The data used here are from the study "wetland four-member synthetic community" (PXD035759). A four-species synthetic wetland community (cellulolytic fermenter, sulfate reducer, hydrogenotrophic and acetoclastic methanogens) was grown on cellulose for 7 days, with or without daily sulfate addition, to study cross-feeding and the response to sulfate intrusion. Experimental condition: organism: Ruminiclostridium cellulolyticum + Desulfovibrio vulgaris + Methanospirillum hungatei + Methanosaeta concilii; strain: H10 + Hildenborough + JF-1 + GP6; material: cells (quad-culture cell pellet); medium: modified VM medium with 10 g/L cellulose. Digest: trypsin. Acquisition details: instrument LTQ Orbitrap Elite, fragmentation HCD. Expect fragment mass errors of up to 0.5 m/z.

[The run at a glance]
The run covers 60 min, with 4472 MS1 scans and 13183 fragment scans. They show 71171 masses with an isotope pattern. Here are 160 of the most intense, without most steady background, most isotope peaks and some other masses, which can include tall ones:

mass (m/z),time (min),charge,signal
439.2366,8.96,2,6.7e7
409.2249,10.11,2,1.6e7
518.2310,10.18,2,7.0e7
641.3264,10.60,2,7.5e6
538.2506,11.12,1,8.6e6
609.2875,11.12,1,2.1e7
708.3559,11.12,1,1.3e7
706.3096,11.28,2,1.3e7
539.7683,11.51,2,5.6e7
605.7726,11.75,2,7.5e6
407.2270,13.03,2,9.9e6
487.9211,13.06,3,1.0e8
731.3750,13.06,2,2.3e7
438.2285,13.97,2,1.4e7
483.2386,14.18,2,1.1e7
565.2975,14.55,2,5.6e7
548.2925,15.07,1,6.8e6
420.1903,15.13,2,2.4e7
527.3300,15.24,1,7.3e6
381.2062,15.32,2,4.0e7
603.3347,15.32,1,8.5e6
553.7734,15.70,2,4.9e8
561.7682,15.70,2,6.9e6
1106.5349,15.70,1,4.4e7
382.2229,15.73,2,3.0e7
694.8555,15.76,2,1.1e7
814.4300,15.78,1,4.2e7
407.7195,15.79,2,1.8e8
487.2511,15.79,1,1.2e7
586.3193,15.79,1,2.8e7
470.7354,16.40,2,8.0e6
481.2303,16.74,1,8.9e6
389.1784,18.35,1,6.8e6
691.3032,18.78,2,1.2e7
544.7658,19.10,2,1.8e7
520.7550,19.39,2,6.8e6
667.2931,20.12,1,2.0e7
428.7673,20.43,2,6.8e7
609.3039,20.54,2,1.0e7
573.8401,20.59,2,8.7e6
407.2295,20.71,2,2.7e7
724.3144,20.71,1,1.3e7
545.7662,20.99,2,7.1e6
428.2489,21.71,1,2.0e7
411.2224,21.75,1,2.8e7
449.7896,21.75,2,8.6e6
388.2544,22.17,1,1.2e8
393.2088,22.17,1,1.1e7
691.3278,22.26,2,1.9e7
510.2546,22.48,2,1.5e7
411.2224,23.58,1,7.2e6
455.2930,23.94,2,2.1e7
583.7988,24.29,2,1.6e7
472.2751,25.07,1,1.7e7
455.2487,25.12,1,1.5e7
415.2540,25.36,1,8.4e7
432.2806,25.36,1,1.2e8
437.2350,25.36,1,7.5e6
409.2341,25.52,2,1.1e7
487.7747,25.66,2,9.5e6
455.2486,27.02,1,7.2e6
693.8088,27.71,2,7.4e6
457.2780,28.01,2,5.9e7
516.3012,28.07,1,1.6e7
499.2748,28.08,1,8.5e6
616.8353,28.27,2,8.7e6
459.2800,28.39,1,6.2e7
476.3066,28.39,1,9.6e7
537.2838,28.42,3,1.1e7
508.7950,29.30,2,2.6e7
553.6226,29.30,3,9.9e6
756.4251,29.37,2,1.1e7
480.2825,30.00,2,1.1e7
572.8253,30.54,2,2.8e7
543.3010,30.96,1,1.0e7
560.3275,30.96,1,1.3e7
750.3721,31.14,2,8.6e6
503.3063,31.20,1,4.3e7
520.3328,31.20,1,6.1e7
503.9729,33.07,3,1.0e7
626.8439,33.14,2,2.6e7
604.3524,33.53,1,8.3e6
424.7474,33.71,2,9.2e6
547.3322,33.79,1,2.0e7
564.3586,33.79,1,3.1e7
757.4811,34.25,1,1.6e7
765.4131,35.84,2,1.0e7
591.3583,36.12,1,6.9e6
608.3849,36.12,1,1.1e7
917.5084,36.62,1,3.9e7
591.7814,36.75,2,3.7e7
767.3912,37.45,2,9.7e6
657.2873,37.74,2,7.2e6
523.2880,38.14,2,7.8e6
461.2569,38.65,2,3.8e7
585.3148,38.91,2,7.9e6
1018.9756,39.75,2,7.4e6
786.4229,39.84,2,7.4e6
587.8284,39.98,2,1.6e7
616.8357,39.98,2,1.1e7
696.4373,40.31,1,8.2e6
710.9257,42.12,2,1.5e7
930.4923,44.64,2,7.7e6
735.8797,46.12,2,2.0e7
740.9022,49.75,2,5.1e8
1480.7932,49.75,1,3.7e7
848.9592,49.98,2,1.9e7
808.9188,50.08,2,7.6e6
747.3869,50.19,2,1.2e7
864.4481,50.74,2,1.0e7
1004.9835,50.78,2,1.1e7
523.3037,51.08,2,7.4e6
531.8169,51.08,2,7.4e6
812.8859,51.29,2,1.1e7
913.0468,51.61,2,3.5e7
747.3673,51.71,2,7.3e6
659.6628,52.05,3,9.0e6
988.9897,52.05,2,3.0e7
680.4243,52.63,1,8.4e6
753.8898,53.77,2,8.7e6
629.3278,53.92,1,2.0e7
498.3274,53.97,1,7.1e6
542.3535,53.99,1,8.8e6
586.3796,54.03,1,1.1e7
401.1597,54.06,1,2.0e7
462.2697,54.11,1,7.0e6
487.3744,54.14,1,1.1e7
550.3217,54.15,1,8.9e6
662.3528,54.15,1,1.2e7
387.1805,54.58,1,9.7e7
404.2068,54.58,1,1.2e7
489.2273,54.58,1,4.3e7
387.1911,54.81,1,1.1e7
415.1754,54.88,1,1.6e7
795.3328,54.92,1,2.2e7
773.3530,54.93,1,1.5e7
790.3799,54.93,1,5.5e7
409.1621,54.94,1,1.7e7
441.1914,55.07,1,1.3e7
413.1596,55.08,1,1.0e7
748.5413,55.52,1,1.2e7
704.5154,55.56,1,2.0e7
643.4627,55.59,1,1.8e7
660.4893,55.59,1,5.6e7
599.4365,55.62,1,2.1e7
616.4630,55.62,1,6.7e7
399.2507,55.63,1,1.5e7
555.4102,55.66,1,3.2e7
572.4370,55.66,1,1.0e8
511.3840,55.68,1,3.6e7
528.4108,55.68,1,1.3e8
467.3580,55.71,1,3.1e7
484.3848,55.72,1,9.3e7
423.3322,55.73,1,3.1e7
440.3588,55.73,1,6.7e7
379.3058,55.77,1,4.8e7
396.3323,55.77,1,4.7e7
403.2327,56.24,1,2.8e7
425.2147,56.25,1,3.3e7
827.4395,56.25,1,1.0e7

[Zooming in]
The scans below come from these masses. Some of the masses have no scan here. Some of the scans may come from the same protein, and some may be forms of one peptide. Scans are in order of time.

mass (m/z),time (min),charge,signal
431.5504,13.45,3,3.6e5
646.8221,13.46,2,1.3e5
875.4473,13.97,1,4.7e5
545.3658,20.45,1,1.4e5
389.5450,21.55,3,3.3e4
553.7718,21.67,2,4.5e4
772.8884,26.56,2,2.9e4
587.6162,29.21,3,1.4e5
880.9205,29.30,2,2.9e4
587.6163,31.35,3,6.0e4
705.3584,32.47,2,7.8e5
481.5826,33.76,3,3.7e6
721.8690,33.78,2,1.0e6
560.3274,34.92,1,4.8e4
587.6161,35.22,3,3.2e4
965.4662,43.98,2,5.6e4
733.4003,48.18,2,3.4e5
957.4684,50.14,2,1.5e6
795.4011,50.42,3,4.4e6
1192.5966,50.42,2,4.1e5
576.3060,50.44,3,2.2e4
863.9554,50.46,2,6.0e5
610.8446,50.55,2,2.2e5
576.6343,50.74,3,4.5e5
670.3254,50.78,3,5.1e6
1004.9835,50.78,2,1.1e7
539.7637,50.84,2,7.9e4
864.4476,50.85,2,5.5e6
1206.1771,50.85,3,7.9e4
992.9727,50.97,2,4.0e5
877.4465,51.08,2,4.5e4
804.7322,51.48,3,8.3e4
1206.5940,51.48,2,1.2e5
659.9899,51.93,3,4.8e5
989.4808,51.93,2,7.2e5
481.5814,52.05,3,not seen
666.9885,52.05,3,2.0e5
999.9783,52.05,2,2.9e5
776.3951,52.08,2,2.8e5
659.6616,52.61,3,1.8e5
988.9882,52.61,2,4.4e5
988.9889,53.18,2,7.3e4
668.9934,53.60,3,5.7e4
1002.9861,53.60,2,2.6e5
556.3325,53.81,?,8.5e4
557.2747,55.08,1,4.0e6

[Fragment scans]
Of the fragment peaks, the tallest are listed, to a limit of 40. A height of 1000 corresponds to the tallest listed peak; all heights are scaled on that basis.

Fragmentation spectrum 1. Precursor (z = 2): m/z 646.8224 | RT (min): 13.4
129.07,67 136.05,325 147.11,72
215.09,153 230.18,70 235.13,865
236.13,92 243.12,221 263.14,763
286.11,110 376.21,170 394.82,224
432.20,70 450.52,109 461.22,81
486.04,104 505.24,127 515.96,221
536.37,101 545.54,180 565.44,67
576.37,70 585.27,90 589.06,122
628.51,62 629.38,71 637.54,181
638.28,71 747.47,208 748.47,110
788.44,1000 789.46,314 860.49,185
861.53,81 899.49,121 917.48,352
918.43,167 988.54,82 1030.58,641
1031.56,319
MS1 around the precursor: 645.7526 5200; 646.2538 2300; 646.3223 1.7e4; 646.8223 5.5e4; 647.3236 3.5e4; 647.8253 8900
Peak annotations: y1 147.11; y4 461.22; y5 576.37; y7 788.44; y7++ 394.82; y8 917.48; y9 1030.58; y9++ 515.96; y10++ 565.44; b2 263.14; b3 376.21; b4 505.24; b9++ 545.54; y1-H2O 129.07; y8-H2O 899.49; a2 235.13; y7 isotope 789.46; y8 isotope 918.43; y9 isotope 1031.56
ID: YVIEPN[+0.9840]DEKGK, probability 0.95

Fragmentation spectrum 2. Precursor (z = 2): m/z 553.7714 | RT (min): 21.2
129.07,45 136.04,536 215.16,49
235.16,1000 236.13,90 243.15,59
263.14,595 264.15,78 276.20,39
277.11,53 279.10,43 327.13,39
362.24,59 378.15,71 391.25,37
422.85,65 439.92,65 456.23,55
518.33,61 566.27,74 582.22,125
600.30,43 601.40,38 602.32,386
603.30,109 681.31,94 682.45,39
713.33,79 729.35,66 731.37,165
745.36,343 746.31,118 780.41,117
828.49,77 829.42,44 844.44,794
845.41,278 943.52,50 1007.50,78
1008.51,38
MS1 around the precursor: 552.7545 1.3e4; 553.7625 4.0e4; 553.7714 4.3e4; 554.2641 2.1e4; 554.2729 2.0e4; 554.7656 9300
Against scan 1, the neutral mass is about 186.10 Da lighter. Shared peaks include that scan's b2. Moved by the same mass, divided by the ion's charge: that scan's y7 to 602.32 (y5 here), y8 to 731.37 (y6 here), y9 to 844.44 (y7 here), y9++ to 422.85 (y7++ here).
Peak annotations: y2 276.20; y3 391.25; y5 602.32; y6 731.37; y7 844.44; y7++ 422.85; b2 263.14; y1-H2O 129.07; y6-H2O 713.33; a2 235.16; y5 isotope 603.30; y7 isotope 845.41
ID: YVIEPNDEK, probability 0.99

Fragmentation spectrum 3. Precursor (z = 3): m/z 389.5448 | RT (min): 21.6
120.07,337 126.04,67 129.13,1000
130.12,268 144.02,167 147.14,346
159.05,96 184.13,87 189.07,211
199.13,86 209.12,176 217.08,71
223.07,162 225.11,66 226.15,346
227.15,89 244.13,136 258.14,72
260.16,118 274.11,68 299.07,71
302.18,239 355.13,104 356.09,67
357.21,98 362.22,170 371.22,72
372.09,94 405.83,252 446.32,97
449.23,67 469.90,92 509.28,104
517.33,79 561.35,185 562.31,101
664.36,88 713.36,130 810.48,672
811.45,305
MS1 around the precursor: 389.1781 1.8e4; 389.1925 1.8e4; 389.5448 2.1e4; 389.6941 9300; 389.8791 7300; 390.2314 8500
Peak annotations: y1 147.14; y3 362.22; y4 509.28; y6 713.36; y7 810.48; y7++ 405.83; y8++ 469.90; y1-H2O 129.13; y2-NH3 258.14; b3 or y6++ 357.21; immonium F 120.07; y7 isotope 811.45
ID: IDKPGFFSQK, probability 0.99

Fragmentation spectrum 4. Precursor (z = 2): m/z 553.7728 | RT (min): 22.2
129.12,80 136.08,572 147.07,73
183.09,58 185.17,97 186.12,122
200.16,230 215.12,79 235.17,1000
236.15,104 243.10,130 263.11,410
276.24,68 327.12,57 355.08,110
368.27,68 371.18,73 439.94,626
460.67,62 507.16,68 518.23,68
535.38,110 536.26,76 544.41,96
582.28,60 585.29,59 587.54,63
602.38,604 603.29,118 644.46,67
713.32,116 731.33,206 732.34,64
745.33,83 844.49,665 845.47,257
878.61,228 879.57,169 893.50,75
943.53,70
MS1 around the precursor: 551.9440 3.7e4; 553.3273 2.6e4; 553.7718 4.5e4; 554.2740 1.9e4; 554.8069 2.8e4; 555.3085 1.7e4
The same precursor as scan 2. Shared peaks include scan 2's b2, y2, y6 and y7.
Peak annotations: y1 147.07; y2 276.24; y6 731.33; y7 844.49; b2 263.11; y1-H2O 129.12; y5-NH3 585.29; y6-H2O 713.32; a2 235.17; y5 or b5 602.38; y6 isotope 732.34; y7 isotope 845.47
ID: YVIEPNDEK, probability 0.99

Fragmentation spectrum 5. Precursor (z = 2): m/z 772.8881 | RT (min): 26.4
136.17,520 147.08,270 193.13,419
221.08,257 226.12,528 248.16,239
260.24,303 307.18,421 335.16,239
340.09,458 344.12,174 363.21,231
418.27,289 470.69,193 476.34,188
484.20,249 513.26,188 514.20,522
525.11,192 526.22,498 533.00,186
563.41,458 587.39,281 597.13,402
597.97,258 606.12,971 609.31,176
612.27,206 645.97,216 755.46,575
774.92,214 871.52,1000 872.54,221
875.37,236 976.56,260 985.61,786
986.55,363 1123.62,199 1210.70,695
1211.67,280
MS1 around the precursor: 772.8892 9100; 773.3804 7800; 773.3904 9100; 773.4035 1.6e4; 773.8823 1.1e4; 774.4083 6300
Peak annotations: y1 147.08; y2 260.24; y4 418.27; y8 871.52; y9 985.61; y11 1210.70; y11++ 606.12; b2 221.08; b3 335.16; a2 193.13; a3 307.18; immonium Y 136.17; y8 isotope 872.54; y9 isotope 986.55; y11 isotope 1211.67
ID: GYNPQNPIQDGTIK, probability 0.99

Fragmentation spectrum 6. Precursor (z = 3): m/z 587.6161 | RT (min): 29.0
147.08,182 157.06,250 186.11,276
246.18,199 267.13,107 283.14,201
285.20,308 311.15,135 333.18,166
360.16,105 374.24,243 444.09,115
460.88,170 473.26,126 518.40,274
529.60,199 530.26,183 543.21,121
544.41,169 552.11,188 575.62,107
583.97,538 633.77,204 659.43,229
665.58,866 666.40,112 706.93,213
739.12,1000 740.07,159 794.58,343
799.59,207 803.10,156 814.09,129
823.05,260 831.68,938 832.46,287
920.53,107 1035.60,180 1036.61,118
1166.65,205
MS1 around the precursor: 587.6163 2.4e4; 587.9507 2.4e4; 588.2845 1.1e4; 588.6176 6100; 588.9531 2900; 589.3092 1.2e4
Peak annotations: y1 147.08; y2 246.18; y3 374.24; y4 473.26; y5 544.41; y6 659.43; y8 920.53; y8++ 460.88; y9 1035.60; y9++ 518.40; y10 1166.65; y10++ 583.97; y11++ 665.58; y11+++ 444.09; y12++ 739.12; y13++ 803.10; y14++ 831.68; b2 157.06; b3 285.20; b9++ 552.11; b3-H2O 267.13; y9 isotope 1036.61
ID: VGQFYMDNM[+15.9949]DAVKVK, probability 0.99

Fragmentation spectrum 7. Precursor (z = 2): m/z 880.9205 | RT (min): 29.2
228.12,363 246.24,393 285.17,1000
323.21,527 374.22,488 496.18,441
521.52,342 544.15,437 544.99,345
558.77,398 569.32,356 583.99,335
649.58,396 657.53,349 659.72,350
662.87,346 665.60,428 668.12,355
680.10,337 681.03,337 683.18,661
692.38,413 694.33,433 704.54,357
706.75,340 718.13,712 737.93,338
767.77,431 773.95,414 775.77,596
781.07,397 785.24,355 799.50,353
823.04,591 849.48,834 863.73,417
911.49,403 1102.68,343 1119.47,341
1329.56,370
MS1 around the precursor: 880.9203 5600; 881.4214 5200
The same neutral mass as scan 6, in a different charge state and at about the same time. A modification may sit on another residue here, which would move the fragments between the two sites. Shared peaks include that scan's b3, y2, y3, y5, y10++ and y11++.
Peak annotations: y2 246.24; y3 374.22; y5 544.15; y10++ 583.99; y11 1329.56; y11++ 665.60; b3 285.17; y2-H2O 228.12
ID: VGQFYM[+15.9949]DNMDAVKVK, probability 0.65; or VGQFYMDNM[+15.9949]DAVKVK, probability 0.30
These differ only in where the modification sits.

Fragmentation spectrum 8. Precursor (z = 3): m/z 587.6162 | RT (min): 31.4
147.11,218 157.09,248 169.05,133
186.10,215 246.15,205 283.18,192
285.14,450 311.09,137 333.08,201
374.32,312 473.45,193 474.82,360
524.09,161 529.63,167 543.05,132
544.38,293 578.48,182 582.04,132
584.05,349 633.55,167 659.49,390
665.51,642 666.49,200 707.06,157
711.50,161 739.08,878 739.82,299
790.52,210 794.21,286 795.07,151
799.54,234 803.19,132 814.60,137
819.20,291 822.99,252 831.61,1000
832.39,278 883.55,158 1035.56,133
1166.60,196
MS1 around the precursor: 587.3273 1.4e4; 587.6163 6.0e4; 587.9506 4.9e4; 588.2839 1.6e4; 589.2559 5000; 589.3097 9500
The same precursor as scan 6, but 2 min later. Shared peaks include that scan's y6, y9, y10, y10++, y11++, y12++, y13++ and y14++.
Peak annotations: y1 147.11; y2 246.15; y3 374.32; y4 473.45; y5 544.38; y6 659.49; y9 1035.56; y10 1166.60; y10++ 584.05; y11++ 665.51; y12++ 739.08; y13++ 803.19; y14++ 831.61; b2 157.09; b3 285.14
ID: VGQFYMDNM[+15.9949]DAVKVK, probability 0.60; or VGQFYM[+15.9949]DNMDAVKVK, probability 0.35
These differ only in where the modification sits.

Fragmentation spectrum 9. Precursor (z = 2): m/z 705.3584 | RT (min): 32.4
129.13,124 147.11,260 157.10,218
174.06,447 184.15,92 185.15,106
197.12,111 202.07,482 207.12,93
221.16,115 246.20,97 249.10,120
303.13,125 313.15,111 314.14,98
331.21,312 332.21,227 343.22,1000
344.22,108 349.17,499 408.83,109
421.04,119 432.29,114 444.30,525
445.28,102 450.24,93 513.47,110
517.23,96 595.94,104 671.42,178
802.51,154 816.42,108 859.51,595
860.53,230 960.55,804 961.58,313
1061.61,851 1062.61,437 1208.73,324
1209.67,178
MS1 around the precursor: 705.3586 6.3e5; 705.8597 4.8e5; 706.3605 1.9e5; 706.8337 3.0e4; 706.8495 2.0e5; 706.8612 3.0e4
Peak annotations: y1 147.11; y2 246.20; y3 343.22; y4 444.30; y6 671.42; y7 802.51; y8 859.51; y9 960.55; y10 1061.61; y11 1208.73; b2 202.07; b3 349.17; b4 450.24; y1-H2O 129.13; y11-H2O++ 595.94; b2-H2O 184.15; b2-NH3 185.15; b3-H2O 331.21; b4-H2O 432.29; a2 174.06; y4 isotope 445.28; y8 isotope 860.53; y9 isotope 961.58; y10 isotope 1062.61; y11 isotope 1209.67
ID: NSFTTGMNITPVK, probability 0.99

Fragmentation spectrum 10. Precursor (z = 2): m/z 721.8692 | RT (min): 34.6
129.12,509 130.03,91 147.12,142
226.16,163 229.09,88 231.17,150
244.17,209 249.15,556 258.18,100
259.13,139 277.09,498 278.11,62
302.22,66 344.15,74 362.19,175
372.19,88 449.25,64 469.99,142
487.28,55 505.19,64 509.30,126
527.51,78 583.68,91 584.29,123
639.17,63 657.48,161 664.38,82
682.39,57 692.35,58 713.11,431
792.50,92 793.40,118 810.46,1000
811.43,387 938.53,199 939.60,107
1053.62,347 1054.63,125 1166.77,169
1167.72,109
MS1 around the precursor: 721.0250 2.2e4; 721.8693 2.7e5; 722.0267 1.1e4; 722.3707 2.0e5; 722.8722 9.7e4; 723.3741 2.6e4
Relative to scan 3, the neutral mass is about 276.11 Da heavier. Recurring here: scan 3's y1, y4, y7 and y8++.
Peak annotations: y1 147.12; y4 509.30; y7 810.46; y8 938.53; y8++ 469.99; y9 1053.62; y9++ 527.51; y10 1166.77; y10++ 584.29; y11++ 657.48; b2 277.09; b4 505.19; y1-H2O 129.12; y2-NH3 258.18; y3-H2O 344.15; y7-H2O 792.50; y7-NH3 793.40; b2-H2O 259.13; b3-H2O 372.19; b4-H2O 487.28; a2 249.15; y3 or a3 362.19; p-H2O++ 713.11; y7 isotope 811.43; y8 isotope 939.60; y9 isotope 1054.63; y10 isotope 1167.72
ID: EFIDKPGFFSQK, probability 0.99

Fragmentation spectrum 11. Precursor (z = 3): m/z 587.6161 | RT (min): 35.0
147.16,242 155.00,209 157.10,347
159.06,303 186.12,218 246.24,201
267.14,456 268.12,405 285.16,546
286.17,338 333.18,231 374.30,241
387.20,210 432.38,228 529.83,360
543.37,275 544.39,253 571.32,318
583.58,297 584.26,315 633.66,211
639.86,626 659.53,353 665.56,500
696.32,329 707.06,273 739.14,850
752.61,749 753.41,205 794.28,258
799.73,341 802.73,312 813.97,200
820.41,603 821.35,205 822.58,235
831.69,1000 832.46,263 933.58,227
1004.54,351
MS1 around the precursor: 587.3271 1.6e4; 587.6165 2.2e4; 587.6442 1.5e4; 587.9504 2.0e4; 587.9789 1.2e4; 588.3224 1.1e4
The same precursor as scan 6, but 6 min later. A modification may sit on another residue here, which would move the fragments between the two sites. The peaks in common include scan 6's y2, y3, y6, y10++, y11++, y12++, y13++ and y14++.
Peak annotations: y1 147.16; y2 246.24; y3 374.30; y6 659.53; y10++ 584.26; y11++ 665.56; y12++ 739.14; y13++ 802.73; y14++ 831.69; b2 157.10; b3 285.16; b4 432.38; y14-H2O++ 822.58; b3-H2O 267.14; y7-NH3++ or y7-H2O++ 387.20
ID: VGQFYM[+15.9949]DNMDAVKVK, probability 0.50; or VGQFYMDNM[+15.9949]DAVKVK, probability 0.45
These differ only in where the modification sits.

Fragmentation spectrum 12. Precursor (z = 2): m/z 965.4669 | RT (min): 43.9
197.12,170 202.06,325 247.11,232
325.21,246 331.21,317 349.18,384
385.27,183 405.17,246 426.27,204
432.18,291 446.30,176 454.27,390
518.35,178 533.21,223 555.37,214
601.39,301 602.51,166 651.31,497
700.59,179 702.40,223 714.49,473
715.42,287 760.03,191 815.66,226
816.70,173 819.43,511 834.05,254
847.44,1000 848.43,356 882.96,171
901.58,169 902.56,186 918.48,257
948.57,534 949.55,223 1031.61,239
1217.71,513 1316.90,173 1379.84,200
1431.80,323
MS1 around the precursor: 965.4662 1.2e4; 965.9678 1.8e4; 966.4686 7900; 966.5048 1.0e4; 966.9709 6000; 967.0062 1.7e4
Relative to scan 9, the neutral mass is about 520.22 Da heavier. Recurring here: scan 9's b2 and b3. Shifted by that mass: scan 9's y8 to 1379.84 (y12 here).
Peak annotations: y2 247.11; y5 651.31; y7 847.44; y8 948.57; y12 1379.84; b2 202.06; b3 349.18; b3-H2O 331.21; b4-H2O 432.18; b5-H2O 533.21; y7 isotope 848.43; y8 isotope 949.55
ID: NSFTTGM[+15.9949]NITPVKEFID, probability 0.90

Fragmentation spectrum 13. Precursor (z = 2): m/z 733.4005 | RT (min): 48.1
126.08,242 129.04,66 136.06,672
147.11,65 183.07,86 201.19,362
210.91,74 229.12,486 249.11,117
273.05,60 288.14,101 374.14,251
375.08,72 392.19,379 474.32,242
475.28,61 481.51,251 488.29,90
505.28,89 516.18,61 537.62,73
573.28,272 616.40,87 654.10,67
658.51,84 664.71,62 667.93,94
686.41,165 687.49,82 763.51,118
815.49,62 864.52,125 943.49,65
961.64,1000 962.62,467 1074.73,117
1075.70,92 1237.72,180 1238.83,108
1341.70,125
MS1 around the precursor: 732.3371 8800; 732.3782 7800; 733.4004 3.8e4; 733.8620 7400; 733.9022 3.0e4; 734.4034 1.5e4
Peak annotations: y1 147.11; y4 488.29; y5 616.40; y6 763.51; y7 864.52; y8 961.64; y8++ 481.51; y9 1074.73; y10 1237.72; b2 229.12; b3 392.19; b4 505.28; y1-H2O 129.04; y8-H2O 943.49; b3-H2O 374.14; b6-NH3 686.41; a2 201.19; immonium Y 136.06; b3-H2O isotope 375.08; b6-NH3 isotope 687.49; y8 isotope 962.62; y9 isotope 1075.70; y10 isotope 1238.83
ID: EVYLPTFQVIEK, probability 0.99

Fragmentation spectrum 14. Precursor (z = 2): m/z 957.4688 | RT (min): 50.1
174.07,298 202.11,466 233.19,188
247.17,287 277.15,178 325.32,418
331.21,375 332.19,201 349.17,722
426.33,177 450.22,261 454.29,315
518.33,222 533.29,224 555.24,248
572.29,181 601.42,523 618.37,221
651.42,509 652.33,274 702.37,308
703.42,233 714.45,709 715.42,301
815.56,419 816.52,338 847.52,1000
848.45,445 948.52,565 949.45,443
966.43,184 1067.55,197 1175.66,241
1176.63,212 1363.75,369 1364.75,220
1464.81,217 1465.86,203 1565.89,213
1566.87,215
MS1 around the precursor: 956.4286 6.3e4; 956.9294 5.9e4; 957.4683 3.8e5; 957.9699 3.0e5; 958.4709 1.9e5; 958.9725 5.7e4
Compared with scan 12, this peptide measures about 16.00 Da lighter. Shared peaks include scan 12's b2, b3, y2, y5 and y7. Moved by the same mass: that scan's y12 to 1363.75.
Peak annotations: y2 247.17; y5 651.42; y7 847.52; y10 1175.66; y12 1363.75; y13 1464.81; y14 1565.89; b2 202.11; b3 349.17; b4 450.22; b9 966.43; b10 1067.55; b3-H2O 331.21; b5-H2O 533.29; a2 174.07; y5 isotope 652.33; y7 isotope 848.45; y10 isotope 1176.63; y12 isotope 1364.75; y13 isotope 1465.86; y14 isotope 1566.87
ID: NSFTTGMNITPVKEFID, probability 0.99

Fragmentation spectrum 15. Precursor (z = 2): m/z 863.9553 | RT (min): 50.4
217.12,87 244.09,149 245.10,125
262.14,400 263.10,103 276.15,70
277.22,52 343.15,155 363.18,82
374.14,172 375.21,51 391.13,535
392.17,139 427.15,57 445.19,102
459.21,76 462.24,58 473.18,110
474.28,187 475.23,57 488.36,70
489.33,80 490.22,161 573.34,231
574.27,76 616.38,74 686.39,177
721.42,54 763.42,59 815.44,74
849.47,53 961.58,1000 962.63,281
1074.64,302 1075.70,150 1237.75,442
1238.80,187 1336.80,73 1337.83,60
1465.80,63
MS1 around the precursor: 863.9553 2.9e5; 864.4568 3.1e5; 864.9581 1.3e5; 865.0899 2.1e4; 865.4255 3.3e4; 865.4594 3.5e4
Relative to scan 13, the neutral mass is about 261.11 Da heavier. The peaks in common include that scan's y4, y5, y6, y8, y9 and y10. Shifted by that mass: that scan's b2 to 490.22 (b4 here).
Peak annotations: y2 276.15; y4 488.36; y5 616.38; y6 763.42; y8 961.58; y9 1074.64; y10 1237.75; y11 1336.80; y12 1465.80; b2 262.14; b3 391.13; b4 490.22; b2-H2O 244.09; b3-NH3 374.14; b4-NH3 473.18; a3 363.18; a4 462.24; b3-NH3 isotope 375.21; b3 isotope 392.17; y8 isotope 962.63; y9 isotope 1075.70; y10 isotope 1238.80; y11 isotope 1337.83
ID: FNEVYLPTFQVIEK, probability 0.99

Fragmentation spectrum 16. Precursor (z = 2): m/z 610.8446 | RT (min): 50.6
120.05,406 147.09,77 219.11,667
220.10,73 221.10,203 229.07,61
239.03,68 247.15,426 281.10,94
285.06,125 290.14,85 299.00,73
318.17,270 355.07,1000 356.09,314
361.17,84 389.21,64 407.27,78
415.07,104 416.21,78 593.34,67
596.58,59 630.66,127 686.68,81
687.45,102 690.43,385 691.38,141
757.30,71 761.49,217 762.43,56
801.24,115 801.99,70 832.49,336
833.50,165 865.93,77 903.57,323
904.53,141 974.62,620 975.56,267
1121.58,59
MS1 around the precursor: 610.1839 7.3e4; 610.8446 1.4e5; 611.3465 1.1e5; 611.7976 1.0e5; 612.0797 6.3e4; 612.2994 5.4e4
Peak annotations: y1 147.09; y3 407.27; y4 593.34; y5 690.43; y6 761.49; y7 832.49; y8 903.57; y9 974.62; y10 1121.58; b2 247.15; b3 318.17; b4 389.21; b2-H2O 229.07; a2 219.11; a3 290.14; a4 361.17; immonium F 120.05; y5 isotope 691.38; y6 isotope 762.43; y7 isotope 833.50; y8 isotope 904.53; y9 isotope 975.56
ID: VFAAAAPWFLK, probability 0.99

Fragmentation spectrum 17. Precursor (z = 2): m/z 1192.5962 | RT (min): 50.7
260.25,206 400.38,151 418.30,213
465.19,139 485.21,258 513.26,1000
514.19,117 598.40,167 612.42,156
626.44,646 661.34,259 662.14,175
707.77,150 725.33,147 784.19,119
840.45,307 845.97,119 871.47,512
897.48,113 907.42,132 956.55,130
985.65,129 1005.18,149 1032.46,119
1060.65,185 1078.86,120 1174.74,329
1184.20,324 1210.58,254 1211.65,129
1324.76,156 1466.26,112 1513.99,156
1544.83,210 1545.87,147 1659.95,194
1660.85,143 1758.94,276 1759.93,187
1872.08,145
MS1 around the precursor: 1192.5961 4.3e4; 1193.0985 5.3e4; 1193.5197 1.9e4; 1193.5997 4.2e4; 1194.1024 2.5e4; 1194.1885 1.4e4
Against scan 5, this peptide measures about 839.42 Da heavier. Recurring here: that scan's y2, y4, y8, y9 and y11. Moved by the same mass: that scan's b2 to 1060.65 (b9 here), b3 to 1174.74 (b10 here).
Peak annotations: y2 260.25; y4 418.30; y6 661.34; y8 871.47; y9 985.65; y11 1210.58; y12 1324.76; y14 1544.83; y15 1659.95; y16 1758.94; y17 1872.08; y18++ 1005.18; y19++ 1078.86; b4 513.26; b5 626.44; b6 725.33; b7 840.45; b8 897.48; b9 1060.65; b10 1174.74; b13 1513.99; y4-H2O 400.38; a4 485.21; a5 598.40; a9 1032.46; b4 isotope 514.19; y11 isotope 1211.65; y14 isotope 1545.87; y15 isotope 1660.85; y16 isotope 1759.93
ID: DIFHIVDGYNPQNPIQDGTIK, probability 0.99

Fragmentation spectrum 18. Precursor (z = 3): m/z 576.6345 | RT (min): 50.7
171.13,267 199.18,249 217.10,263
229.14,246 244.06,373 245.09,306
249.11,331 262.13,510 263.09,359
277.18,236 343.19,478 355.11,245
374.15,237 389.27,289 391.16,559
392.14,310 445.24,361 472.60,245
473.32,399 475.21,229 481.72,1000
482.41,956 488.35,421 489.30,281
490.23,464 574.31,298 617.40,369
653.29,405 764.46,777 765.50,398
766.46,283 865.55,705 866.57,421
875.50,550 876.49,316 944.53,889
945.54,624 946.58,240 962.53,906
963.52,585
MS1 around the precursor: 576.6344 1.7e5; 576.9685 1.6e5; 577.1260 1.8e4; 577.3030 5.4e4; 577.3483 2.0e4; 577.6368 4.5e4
Against scan 15, this peptide measures about 0.99 Da heavier. Recurring here: scan 15's b2, b3, b4 and y4.
Peak annotations: y3 389.27; y4 488.35; y5 617.40; y6 764.46; y7 865.55; y8 962.53; y8++ 481.72; b2 262.13; b3 391.16; b4 490.23; b5 653.29; b3-NH3 374.15; y6 isotope 765.50; y7 isotope 866.57; y8 isotope 963.52
ID: FNEVYLPTFQ[+0.9840]VIEK, probability 0.95

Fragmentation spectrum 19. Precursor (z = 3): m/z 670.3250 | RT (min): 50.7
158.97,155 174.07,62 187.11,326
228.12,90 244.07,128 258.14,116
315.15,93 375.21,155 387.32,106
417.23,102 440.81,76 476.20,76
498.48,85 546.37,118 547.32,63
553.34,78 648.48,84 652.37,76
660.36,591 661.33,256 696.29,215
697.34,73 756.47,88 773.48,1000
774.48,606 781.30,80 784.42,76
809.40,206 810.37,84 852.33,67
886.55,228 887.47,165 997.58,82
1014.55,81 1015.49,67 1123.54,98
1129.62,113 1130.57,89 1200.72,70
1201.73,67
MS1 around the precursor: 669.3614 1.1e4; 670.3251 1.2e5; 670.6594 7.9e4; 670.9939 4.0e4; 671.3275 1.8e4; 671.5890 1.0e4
Peak annotations: y4 417.23; y5 546.37; y6 660.36; y7 773.48; y7++ 387.32; y8 886.55; y9 1014.55; y10 1129.62; y11 1200.72; b2 187.11; b3 258.14; b4 476.20; b6 696.29; b7 809.40; b8++ 440.81; b9++ 498.48; b10 1123.54; y2-H2O 228.12; y7-NH3 756.47; y9-NH3 997.58; y12-H2O++ 648.48; b10-H2O++ 553.34; a7 781.30; a8 852.33; y6 isotope 661.33; b6 isotope 697.34; y7 isotope 774.48; b7 isotope 810.37; y8 isotope 887.47; y9 isotope 1015.49; y10 isotope 1130.57
ID: DAAW[+31.9898]GYIADQILNENGVK, probability 0.90

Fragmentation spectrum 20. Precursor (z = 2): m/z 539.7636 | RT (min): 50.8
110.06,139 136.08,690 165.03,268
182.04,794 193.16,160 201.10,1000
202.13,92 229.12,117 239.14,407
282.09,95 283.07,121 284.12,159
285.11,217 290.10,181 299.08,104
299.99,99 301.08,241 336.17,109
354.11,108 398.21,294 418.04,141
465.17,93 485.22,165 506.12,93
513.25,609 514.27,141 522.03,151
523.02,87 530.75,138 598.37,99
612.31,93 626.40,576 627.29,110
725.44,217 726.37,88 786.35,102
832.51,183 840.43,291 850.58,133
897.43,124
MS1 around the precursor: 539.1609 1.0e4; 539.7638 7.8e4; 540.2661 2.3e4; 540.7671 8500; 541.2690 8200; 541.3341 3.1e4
Against scan 17, the neutral mass is about 1305.67 Da lighter. Recurring here: that scan's b4, b5, b6, b7 and b8. Shifted by that mass: scan 17's y14 to 239.14 (y2 here), y15 to 354.11 (y3 here).
Peak annotations: y1 182.04; y2 239.14; y3 354.11; b2 229.12; b4 513.25; b5 626.40; b6 725.44; b7 840.43; b8 897.43; y3-H2O 336.17; a2 201.10; a5 598.37; p-H2O++ 530.75; immonium H 110.06; immonium Y 136.08; b4 isotope 514.27; b5 isotope 627.29; b6 isotope 726.37
ID: DIFHIVDGY, probability 0.99

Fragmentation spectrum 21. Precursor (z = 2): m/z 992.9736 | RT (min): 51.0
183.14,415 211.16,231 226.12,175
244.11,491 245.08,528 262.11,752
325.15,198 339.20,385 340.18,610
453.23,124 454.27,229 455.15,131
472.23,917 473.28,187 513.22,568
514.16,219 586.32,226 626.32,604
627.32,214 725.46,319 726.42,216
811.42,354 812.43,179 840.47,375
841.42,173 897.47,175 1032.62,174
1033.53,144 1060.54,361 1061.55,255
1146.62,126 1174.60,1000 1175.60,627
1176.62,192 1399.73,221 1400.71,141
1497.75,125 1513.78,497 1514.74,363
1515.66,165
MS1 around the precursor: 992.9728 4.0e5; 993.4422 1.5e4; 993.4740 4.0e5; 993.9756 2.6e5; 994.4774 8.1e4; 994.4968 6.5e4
Against scan 17, this peptide measures about 399.25 Da lighter. Shared peaks include scan 17's b4, b5, b6, b7, b8, b9, b10 and b13. Shifted by that mass: scan 17's y6 to 262.11 (y2 here), y8 to 472.23 (y4 here), y9 to 586.32 (y5 here), y11 to 811.42 (y7 here).
Peak annotations: y2 262.11; y4 472.23; y5 586.32; y7 811.42; b4 513.22; b5 626.32; b6 725.46; b7 840.47; b8 897.47; b9 1060.54; b10 1174.60; b12 1399.73; b13 1513.78; y2-H2O 244.11; y2-NH3 245.08; y4-H2O 454.27; b2-H2O 211.16; a9 1032.62; a10 1146.62; y4 isotope 473.28; b4 isotope 514.16; b5 isotope 627.32; b7 isotope 841.42; b9 isotope 1061.55; b10 isotope 1175.60; b12 isotope 1400.71; b13 isotope 1514.74
ID: DIFHIVDGYNPQNPIQD, probability 0.99

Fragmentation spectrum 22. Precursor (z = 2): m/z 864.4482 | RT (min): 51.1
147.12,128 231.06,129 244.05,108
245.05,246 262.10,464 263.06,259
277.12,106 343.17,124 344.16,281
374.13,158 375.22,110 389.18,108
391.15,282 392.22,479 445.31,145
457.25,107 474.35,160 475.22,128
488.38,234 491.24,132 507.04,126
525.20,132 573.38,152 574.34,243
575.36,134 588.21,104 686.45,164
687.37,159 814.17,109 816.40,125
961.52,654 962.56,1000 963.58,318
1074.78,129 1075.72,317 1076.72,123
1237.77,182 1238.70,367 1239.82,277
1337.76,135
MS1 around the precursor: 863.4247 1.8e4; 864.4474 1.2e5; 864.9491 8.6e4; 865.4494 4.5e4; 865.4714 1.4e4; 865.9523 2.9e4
Relative to scan 15, the neutral mass is about 0.99 Da heavier. The peaks in common include scan 15's y4, y8, y9 and y10.
Peak annotations: y1 147.12; y3 389.18; y4 488.38; y8 961.52; y9 1074.78; y10 1237.77; b3 392.22; b4 491.24; b2-H2O 245.05; b3-H2O 374.13; b4-NH3 474.35
ID: FN[+0.9840]EVYLPTFQVIEK, probability 0.70; or FNEVYLPTFQ[+0.9840]VIEK, probability 0.20
These differ only in where the modification sits.

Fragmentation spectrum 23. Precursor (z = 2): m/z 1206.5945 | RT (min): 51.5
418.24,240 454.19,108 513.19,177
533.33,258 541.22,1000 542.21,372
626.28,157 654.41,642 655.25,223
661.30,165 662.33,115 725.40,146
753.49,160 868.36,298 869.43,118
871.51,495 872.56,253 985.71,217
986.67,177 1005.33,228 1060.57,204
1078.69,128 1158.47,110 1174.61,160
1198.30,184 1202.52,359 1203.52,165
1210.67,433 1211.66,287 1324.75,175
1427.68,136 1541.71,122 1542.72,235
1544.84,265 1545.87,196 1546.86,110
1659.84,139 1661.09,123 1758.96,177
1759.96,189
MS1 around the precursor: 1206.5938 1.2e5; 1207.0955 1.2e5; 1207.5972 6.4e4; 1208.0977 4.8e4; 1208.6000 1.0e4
Against scan 17, the neutral mass is about 28.00 Da heavier. Recurring here: scan 17's y9, y11, y12, y14, y15, y16, y18++ and y19++. Shifted by that mass: that scan's b4 to 541.22, b5 to 654.41, b6 to 753.49, b7 to 868.36, b10 to 1202.52.
Peak annotations: y4 418.24; y5 533.33; y6 661.30; y8 871.51; y9 985.71; y11 1210.67; y12 1324.75; y14 1544.84; y15 1659.84; y16 1758.96; y18++ 1005.33; y19++ 1078.69; b4 541.22; b5 654.41; b6 753.49; b7 868.36; b10 1202.52; b12 1427.68; b13 1541.71; a4 513.19; a5 626.28; a6 725.40; a9 1060.57; a10 1174.61; b4 isotope 542.21; b5 isotope 655.25; b7 isotope 869.43; y8 isotope 872.56; b10 isotope 1203.52; y11 isotope 1211.66; y14 isotope 1545.87; y16 isotope 1759.96
ID: [+27.9949]-DIFHIVDGYNPQNPIQDGTIK, probability 0.85

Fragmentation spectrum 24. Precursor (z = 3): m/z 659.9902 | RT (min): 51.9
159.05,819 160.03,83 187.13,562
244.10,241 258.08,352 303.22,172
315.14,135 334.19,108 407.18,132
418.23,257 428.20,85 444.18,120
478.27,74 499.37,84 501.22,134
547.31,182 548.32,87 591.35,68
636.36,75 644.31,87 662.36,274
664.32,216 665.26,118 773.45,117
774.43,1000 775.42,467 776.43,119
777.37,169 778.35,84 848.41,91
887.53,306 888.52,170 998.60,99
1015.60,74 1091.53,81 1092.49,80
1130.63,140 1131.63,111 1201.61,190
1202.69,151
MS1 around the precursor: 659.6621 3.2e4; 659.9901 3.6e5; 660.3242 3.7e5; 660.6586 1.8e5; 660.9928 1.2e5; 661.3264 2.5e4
Peak annotations: y3 303.22; y4 418.23; y5 547.31; y7 774.43; y8 887.53; y9 1015.60; y10 1130.63; y11 1201.61; b2 187.13; b3 258.08; b4 444.18; b5 501.22; b6 664.32; b7 777.37; b8 848.41; b10 1091.53; y6-NH3 644.31; y9-H2O++ 499.37; a6 636.36; y5 isotope 548.32; b6 isotope 665.26; y7 isotope 775.42; b7 isotope 778.35; y8 isotope 888.52; y10 isotope 1131.63; y11 isotope 1202.69
ID: DAAWGYIADQILNEN[+0.9840]GVK, probability 0.99

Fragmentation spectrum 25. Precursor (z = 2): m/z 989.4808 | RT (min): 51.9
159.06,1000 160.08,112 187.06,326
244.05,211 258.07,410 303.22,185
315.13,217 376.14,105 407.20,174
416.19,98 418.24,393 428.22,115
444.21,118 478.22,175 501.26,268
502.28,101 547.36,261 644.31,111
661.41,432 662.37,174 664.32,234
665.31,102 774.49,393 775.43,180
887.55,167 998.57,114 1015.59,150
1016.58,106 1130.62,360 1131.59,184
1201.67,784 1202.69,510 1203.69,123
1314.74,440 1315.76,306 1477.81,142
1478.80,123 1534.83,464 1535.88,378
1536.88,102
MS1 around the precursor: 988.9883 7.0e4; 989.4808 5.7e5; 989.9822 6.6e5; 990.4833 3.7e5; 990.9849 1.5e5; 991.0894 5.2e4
Same neutral mass as scan 24, in a different charge state and at about the same time. Recurring here: that scan's y3, y4, y5, y7, y8, y9, y10 and y11.
Peak annotations: y3 303.22; y4 418.24; y5 547.36; y6 661.41; y7 774.49; y8 887.55; y9 1015.59; y10 1130.62; y11 1201.67; y12 1314.74; y13 1477.81; y14 1534.83; b2 187.06; b3 258.07; b4 444.21; b5 501.26; b6 664.32; y6-NH3 644.31; y9-NH3 998.57; a4 416.19; b5 isotope 502.28; y6 isotope 662.37; b6 isotope 665.31; y7 isotope 775.43; y9 isotope 1016.58; y10 isotope 1131.59; y11 isotope 1202.69; y12 isotope 1315.76; y13 isotope 1478.80; y14 isotope 1535.88
ID: DAAWGYIADQILNEN[+0.9840]GVK, probability 0.99

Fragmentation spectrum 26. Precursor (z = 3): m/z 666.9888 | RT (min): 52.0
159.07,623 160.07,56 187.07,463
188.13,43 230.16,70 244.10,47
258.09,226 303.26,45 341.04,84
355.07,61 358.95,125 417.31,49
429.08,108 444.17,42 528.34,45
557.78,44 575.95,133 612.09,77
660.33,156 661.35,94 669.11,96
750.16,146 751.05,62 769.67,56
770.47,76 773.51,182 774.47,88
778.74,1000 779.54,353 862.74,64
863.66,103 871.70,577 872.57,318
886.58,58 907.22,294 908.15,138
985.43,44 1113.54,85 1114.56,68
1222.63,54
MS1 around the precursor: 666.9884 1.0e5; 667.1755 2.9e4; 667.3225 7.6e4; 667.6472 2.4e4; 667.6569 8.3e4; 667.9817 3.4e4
Relative to scan 19, the neutral mass is about 10.01 Da lighter. The peaks in common include scan 19's b2, b3, y4, y6, y7 and y8. Shifted by that mass: scan 19's b10 to 1113.54.
Peak annotations: y3 303.26; y4 417.31; y6 660.33; y7 773.51; y8 886.58; y11 1222.63; y11++ 612.09; y13++ 750.16; y14++ 778.74; y15++ 871.70; y16++ 907.22; b2 187.07; b3 258.09; b4 444.17; b9 985.43; b10 1113.54; y5-H2O 528.34; a3 230.16; immonium W 159.07; y7 isotope 774.47; b10 isotope 1114.56
ID: DAAWGYIADQILNENGVK with a sodium ion in place of a proton (+21.982 Da); the site is not settled, probability 0.90

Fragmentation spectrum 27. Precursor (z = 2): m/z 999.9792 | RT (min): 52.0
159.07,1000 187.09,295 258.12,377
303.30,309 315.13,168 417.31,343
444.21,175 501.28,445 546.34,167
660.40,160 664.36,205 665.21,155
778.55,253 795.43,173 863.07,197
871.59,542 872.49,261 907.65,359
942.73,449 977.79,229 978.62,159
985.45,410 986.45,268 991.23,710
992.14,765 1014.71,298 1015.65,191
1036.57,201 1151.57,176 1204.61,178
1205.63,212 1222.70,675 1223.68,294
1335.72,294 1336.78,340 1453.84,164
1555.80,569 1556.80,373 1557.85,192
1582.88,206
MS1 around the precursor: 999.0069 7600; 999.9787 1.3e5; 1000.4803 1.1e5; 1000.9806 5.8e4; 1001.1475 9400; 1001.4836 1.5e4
The same neutral mass as scan 26, in a different charge state and at about the same time. Shared peaks include scan 26's b4, b9, y3, y4, y6, y11, y14++ and y15++.
Peak annotations: y3 303.30; y4 417.31; y5 546.34; y6 660.40; y9 1014.71; y10 1151.57; y11 1222.70; y12 1335.72; y14 1555.80; y14++ 778.55; y15++ 871.59; y17++ 942.73; b2 187.09; b3 258.12; b4 444.21; b5 501.28; b6 664.36; b9 985.45; b13 1453.84; b14 1582.88; y11-H2O 1204.61; y11-NH3 1205.63; p-H2O++ 991.23; b9 isotope 986.45; y9 isotope 1015.65; y11 isotope 1223.68; y14 isotope 1556.80
ID: DAAWGYIADQILNENGVK with a sodium ion in place of a proton (+21.982 Da) (unlocalised), probability 0.90

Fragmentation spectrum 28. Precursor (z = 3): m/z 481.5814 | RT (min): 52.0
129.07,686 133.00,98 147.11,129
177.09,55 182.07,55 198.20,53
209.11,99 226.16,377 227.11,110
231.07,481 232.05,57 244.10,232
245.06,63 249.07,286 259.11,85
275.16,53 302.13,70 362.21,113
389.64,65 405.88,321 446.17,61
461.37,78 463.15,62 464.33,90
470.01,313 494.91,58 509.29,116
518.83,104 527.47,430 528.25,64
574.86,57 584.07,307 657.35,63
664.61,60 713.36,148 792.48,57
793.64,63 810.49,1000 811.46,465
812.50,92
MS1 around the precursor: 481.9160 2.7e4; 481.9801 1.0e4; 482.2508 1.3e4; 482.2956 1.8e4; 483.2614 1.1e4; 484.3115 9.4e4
The same neutral mass as scan 10, in a different charge state, but 17 min later. Recurring here: that scan's y1, y4, y7, y8++, y9++, y10++ and y11++.
Peak annotations: y1 147.11; y2 275.16; y3 362.21; y4 509.29; y6 713.36; y7 810.49; y7++ 405.88; y8++ 470.01; y9++ 527.47; y10++ 584.07; y11++ 657.35; y1-H2O 129.07; y7-H2O 792.48; y10-H2O++ 574.86; b2-H2O 259.11; a2 249.07; y7 isotope 811.46
ID: EFIDKPGFFSQK, probability 0.99

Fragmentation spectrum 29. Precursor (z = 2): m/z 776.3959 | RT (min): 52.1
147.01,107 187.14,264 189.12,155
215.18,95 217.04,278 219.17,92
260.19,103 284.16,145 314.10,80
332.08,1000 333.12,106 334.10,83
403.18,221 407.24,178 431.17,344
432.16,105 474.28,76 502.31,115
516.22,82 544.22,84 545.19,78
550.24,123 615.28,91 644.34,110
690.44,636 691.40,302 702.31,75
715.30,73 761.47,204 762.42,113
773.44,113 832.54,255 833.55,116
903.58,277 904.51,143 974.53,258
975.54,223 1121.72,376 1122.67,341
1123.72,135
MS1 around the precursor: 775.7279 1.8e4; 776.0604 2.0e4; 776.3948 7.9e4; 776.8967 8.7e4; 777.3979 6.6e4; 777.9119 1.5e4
Compared with scan 16, the neutral mass is about 331.10 Da heavier. The peaks in common include that scan's y1, y3, y5, y6, y7, y8, y9 and y10.
Peak annotations: y1 147.01; y2 260.19; y3 407.24; y5 690.44; y6 761.47; y7 832.54; y8 903.58; y9 974.53; y10 1121.72; b2 217.04; b3 332.08; b4 431.17; b3-H2O 314.10; b7-H2O 702.31; b8-H2O 773.44; a2 189.12; a4 403.18; a5 550.24; b4 isotope 432.16; y5 isotope 691.40; y6 isotope 762.42; y7 isotope 833.55; y8 isotope 904.51
ID: SEDVFAAAAPWFLK, probability 0.99

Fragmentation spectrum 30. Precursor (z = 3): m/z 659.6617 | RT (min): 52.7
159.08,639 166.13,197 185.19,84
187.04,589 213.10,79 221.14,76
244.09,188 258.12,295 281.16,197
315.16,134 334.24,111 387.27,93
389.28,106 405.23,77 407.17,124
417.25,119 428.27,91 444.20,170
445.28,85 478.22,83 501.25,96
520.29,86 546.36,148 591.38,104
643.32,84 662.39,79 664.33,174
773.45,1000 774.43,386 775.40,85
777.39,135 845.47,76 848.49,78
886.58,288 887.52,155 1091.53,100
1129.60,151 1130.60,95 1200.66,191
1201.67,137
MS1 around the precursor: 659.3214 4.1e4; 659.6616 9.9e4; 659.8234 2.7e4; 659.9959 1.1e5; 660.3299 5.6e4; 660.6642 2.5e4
Relative to scan 25, this peptide measures about 0.98 Da lighter. Shared peaks include scan 25's b2, b3, b4, b5 and b6.
Peak annotations: y4 417.25; y5 546.36; y7 773.45; y7++ 387.27; y8 886.58; y10 1129.60; y11 1200.66; b2 187.04; b3 258.12; b4 444.20; b5 501.25; b6 664.33; b7 777.39; b7++ 389.28; b8 848.49; b10 1091.53; y6-NH3 643.32; immonium W 159.08; y7 isotope 774.43; y8 isotope 887.52; y10 isotope 1130.60; y11 isotope 1201.67
ID: DAAWGYIADQILNENGVK, probability 0.99

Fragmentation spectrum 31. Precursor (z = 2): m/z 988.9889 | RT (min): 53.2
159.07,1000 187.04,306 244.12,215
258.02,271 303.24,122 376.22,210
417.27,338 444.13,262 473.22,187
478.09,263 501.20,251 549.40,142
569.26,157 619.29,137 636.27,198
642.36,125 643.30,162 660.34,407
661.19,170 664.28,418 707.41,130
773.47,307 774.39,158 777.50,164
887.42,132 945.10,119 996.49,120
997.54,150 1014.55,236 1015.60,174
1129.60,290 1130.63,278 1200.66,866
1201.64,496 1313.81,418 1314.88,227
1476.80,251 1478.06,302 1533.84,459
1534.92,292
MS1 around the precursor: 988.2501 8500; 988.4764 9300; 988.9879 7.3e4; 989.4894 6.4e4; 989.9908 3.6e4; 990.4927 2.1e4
Same neutral mass as scan 30, at another charge. The peaks in common include scan 30's b4, b5, b6, b7, y4, y7, y10 and y11.
Peak annotations: y3 303.24; y4 417.27; y6 660.34; y7 773.47; y9 1014.55; y10 1129.60; y11 1200.66; y12 1313.81; y13 1476.80; y14 1533.84; b2 187.04; b3 258.02; b4 444.13; b5 501.20; b6 664.28; b7 777.50; y6-H2O 642.36; y6-NH3 643.30; y9-H2O 996.49; y9-NH3 997.54; a5 473.22; a6 636.27; y6 isotope 661.19; y7 isotope 774.39; y9 isotope 1015.60; y11 isotope 1201.64; y12 isotope 1314.88; y14 isotope 1534.92
ID: DAAWGYIADQILNENGVK, probability 0.99

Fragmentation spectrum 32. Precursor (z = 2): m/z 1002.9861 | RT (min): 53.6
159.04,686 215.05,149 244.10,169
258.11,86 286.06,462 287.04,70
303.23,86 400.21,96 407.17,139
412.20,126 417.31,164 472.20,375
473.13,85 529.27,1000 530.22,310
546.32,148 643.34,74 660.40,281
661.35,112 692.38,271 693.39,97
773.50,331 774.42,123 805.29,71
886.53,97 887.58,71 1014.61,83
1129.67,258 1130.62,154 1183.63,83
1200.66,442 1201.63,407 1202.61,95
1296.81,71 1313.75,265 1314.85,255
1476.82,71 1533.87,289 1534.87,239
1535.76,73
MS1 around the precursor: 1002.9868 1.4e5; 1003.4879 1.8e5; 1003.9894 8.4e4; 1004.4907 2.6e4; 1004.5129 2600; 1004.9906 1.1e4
Relative to scan 30, the neutral mass is about 27.99 Da heavier. Recurring here: that scan's y4, y5, y7, y8, y10 and y11. Shifted by that mass: that scan's b2 to 215.05, b3 to 286.06, b4 to 472.20, b5 to 529.27, b6 to 692.38.
Peak annotations: y3 303.23; y4 417.31; y5 546.32; y6 660.40; y7 773.50; y8 886.53; y9 1014.61; y10 1129.67; y11 1200.66; y12 1313.75; y13 1476.82; y14 1533.87; b2 215.05; b3 286.06; b4 472.20; b5 529.27; b6 692.38; b7 805.29; y4-NH3 400.21; y6-NH3 643.34; y11-NH3 1183.63; y12-NH3 1296.81; a3 258.11; immonium W 159.04; b4 isotope 473.13; b5 isotope 530.22; y6 isotope 661.35; b6 isotope 693.39; y7 isotope 774.42; y8 isotope 887.58; y10 isotope 1130.62; y11 isotope 1201.63; y12 isotope 1314.85; y14 isotope 1534.87
ID: [+27.9949]-DAAWGYIADQILNENGVK, probability 0.90

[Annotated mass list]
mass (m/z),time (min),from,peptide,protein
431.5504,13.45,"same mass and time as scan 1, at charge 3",YVIEPN[+0.9840]DEKGK,Extracellular solute-binding protein family 1 (B8I424)
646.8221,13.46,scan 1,YVIEPN[+0.9840]DEKGK,Extracellular solute-binding protein family 1 (B8I424)
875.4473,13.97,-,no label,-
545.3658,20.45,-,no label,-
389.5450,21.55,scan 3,IDKPGFFSQK,Extracellular solute-binding protein family 1 (B8I424)
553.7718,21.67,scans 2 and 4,YVIEPNDEK,Extracellular solute-binding protein family 1 (B8I424)
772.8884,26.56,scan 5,GYNPQNPIQDGTIK,Extracellular solute-binding protein family 1 (B8I424)
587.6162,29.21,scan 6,VGQFYMDNM[+15.9949]DAVKVK,Extracellular solute-binding protein family 1 (B8I424)
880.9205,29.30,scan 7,VGQFYM[+15.9949]DNMDAVKVK (site uncertain),Extracellular solute-binding protein family 1 (B8I424)
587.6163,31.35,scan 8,VGQFYMDNM[+15.9949]DAVKVK (site uncertain),Extracellular solute-binding protein family 1 (B8I424)
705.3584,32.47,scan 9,NSFTTGMNITPVK,Extracellular solute-binding protein family 1 (B8I424)
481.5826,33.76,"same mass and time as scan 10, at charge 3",EFIDKPGFFSQK,Extracellular solute-binding protein family 1 (B8I424)
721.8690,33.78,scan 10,EFIDKPGFFSQK,Extracellular solute-binding protein family 1 (B8I424)
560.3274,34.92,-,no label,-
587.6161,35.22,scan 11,VGQFYM[+15.9949]DNMDAVKVK (site uncertain),Extracellular solute-binding protein family 1 (B8I424)
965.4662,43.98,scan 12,NSFTTGM[+15.9949]NITPVKEFID,Extracellular solute-binding protein family 1 (B8I424)
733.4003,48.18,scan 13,EVYLPTFQVIEK,Extracellular solute-binding protein family 1 (B8I424)
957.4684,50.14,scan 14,NSFTTGMNITPVKEFID,Extracellular solute-binding protein family 1 (B8I424)
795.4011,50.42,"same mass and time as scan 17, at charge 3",DIFHIVDGYNPQNPIQDGTIK,Extracellular solute-binding protein family 1 (B8I424)
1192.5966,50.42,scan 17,DIFHIVDGYNPQNPIQDGTIK,Extracellular solute-binding protein family 1 (B8I424)
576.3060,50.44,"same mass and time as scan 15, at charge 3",FNEVYLPTFQVIEK,Extracellular solute-binding protein family 1 (B8I424)
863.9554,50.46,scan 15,FNEVYLPTFQVIEK,Extracellular solute-binding protein family 1 (B8I424)
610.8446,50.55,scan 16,VFAAAAPWFLK,Extracellular solute-binding protein family 1 (B8I424)
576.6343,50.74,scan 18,FNEVYLPTFQ[+0.9840]VIEK,Extracellular solute-binding protein family 1 (B8I424)
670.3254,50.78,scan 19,DAAW[+31.9898]GYIADQILNENGVK,Extracellular solute-binding protein family 1 (B8I424)
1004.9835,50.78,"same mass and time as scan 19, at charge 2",DAAW[+31.9898]GYIADQILNENGVK,Extracellular solute-binding protein family 1 (B8I424)
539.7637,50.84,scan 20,DIFHIVDGY,Extracellular solute-binding protein family 1 (B8I424)
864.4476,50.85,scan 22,FN[+0.9840]EVYLPTFQVIEK (site uncertain),Extracellular solute-binding protein family 1 (B8I424)
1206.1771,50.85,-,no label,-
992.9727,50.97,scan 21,DIFHIVDGYNPQNPIQD,Extracellular solute-binding protein family 1 (B8I424)
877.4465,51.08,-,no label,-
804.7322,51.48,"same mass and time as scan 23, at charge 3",[+27.9949]-DIFHIVDGYNPQNPIQDGTIK,Extracellular solute-binding protein family 1 (B8I424)
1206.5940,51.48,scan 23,[+27.9949]-DIFHIVDGYNPQNPIQDGTIK,Extracellular solute-binding protein family 1 (B8I424)
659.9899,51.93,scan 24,DAAWGYIADQILNEN[+0.9840]GVK,Extracellular solute-binding protein family 1 (B8I424)
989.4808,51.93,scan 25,DAAWGYIADQILNEN[+0.9840]GVK,Extracellular solute-binding protein family 1 (B8I424)
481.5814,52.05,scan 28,EFIDKPGFFSQK,Extracellular solute-binding protein family 1 (B8I424)
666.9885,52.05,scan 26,DAAWGYIADQILNENGVK with a sodium ion in place of a proton (+21.982 Da) (unlocalised),Extracellular solute-binding protein family 1 (B8I424)
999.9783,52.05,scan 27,DAAWGYIADQILNENGVK with a sodium ion in place of a proton (+21.982 Da); the site is not settled,Extracellular solute-binding protein family 1 (B8I424)
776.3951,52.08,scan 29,SEDVFAAAAPWFLK,Extracellular solute-binding protein family 1 (B8I424)
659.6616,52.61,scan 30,DAAWGYIADQILNENGVK,Extracellular solute-binding protein family 1 (B8I424)
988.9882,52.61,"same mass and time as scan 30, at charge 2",DAAWGYIADQILNENGVK,Extracellular solute-binding protein family 1 (B8I424)
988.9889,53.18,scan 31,DAAWGYIADQILNENGVK,Extracellular solute-binding protein family 1 (B8I424)
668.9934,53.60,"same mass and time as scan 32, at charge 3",[+27.9949]-DAAWGYIADQILNENGVK,Extracellular solute-binding protein family 1 (B8I424)
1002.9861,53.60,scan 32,[+27.9949]-DAAWGYIADQILNENGVK,Extracellular solute-binding protein family 1 (B8I424)
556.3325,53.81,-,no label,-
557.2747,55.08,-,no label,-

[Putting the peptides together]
- Scans 1, 2, 3, 4, 5, 6, 7, 8, 9, 10, 11, 12, 13, 14, 15, 16, 17, 18, 19, 20, 21, 22, 23, 24, 25, 26, 27, 28, 29, 30, 31 and 32: 16 peptides of Extracellular solute-binding protein family 1 (Ccel_2112, B8I424). These scans cover residues 227-261, 285-309, 339-381 and 390-404 of its 449 residues.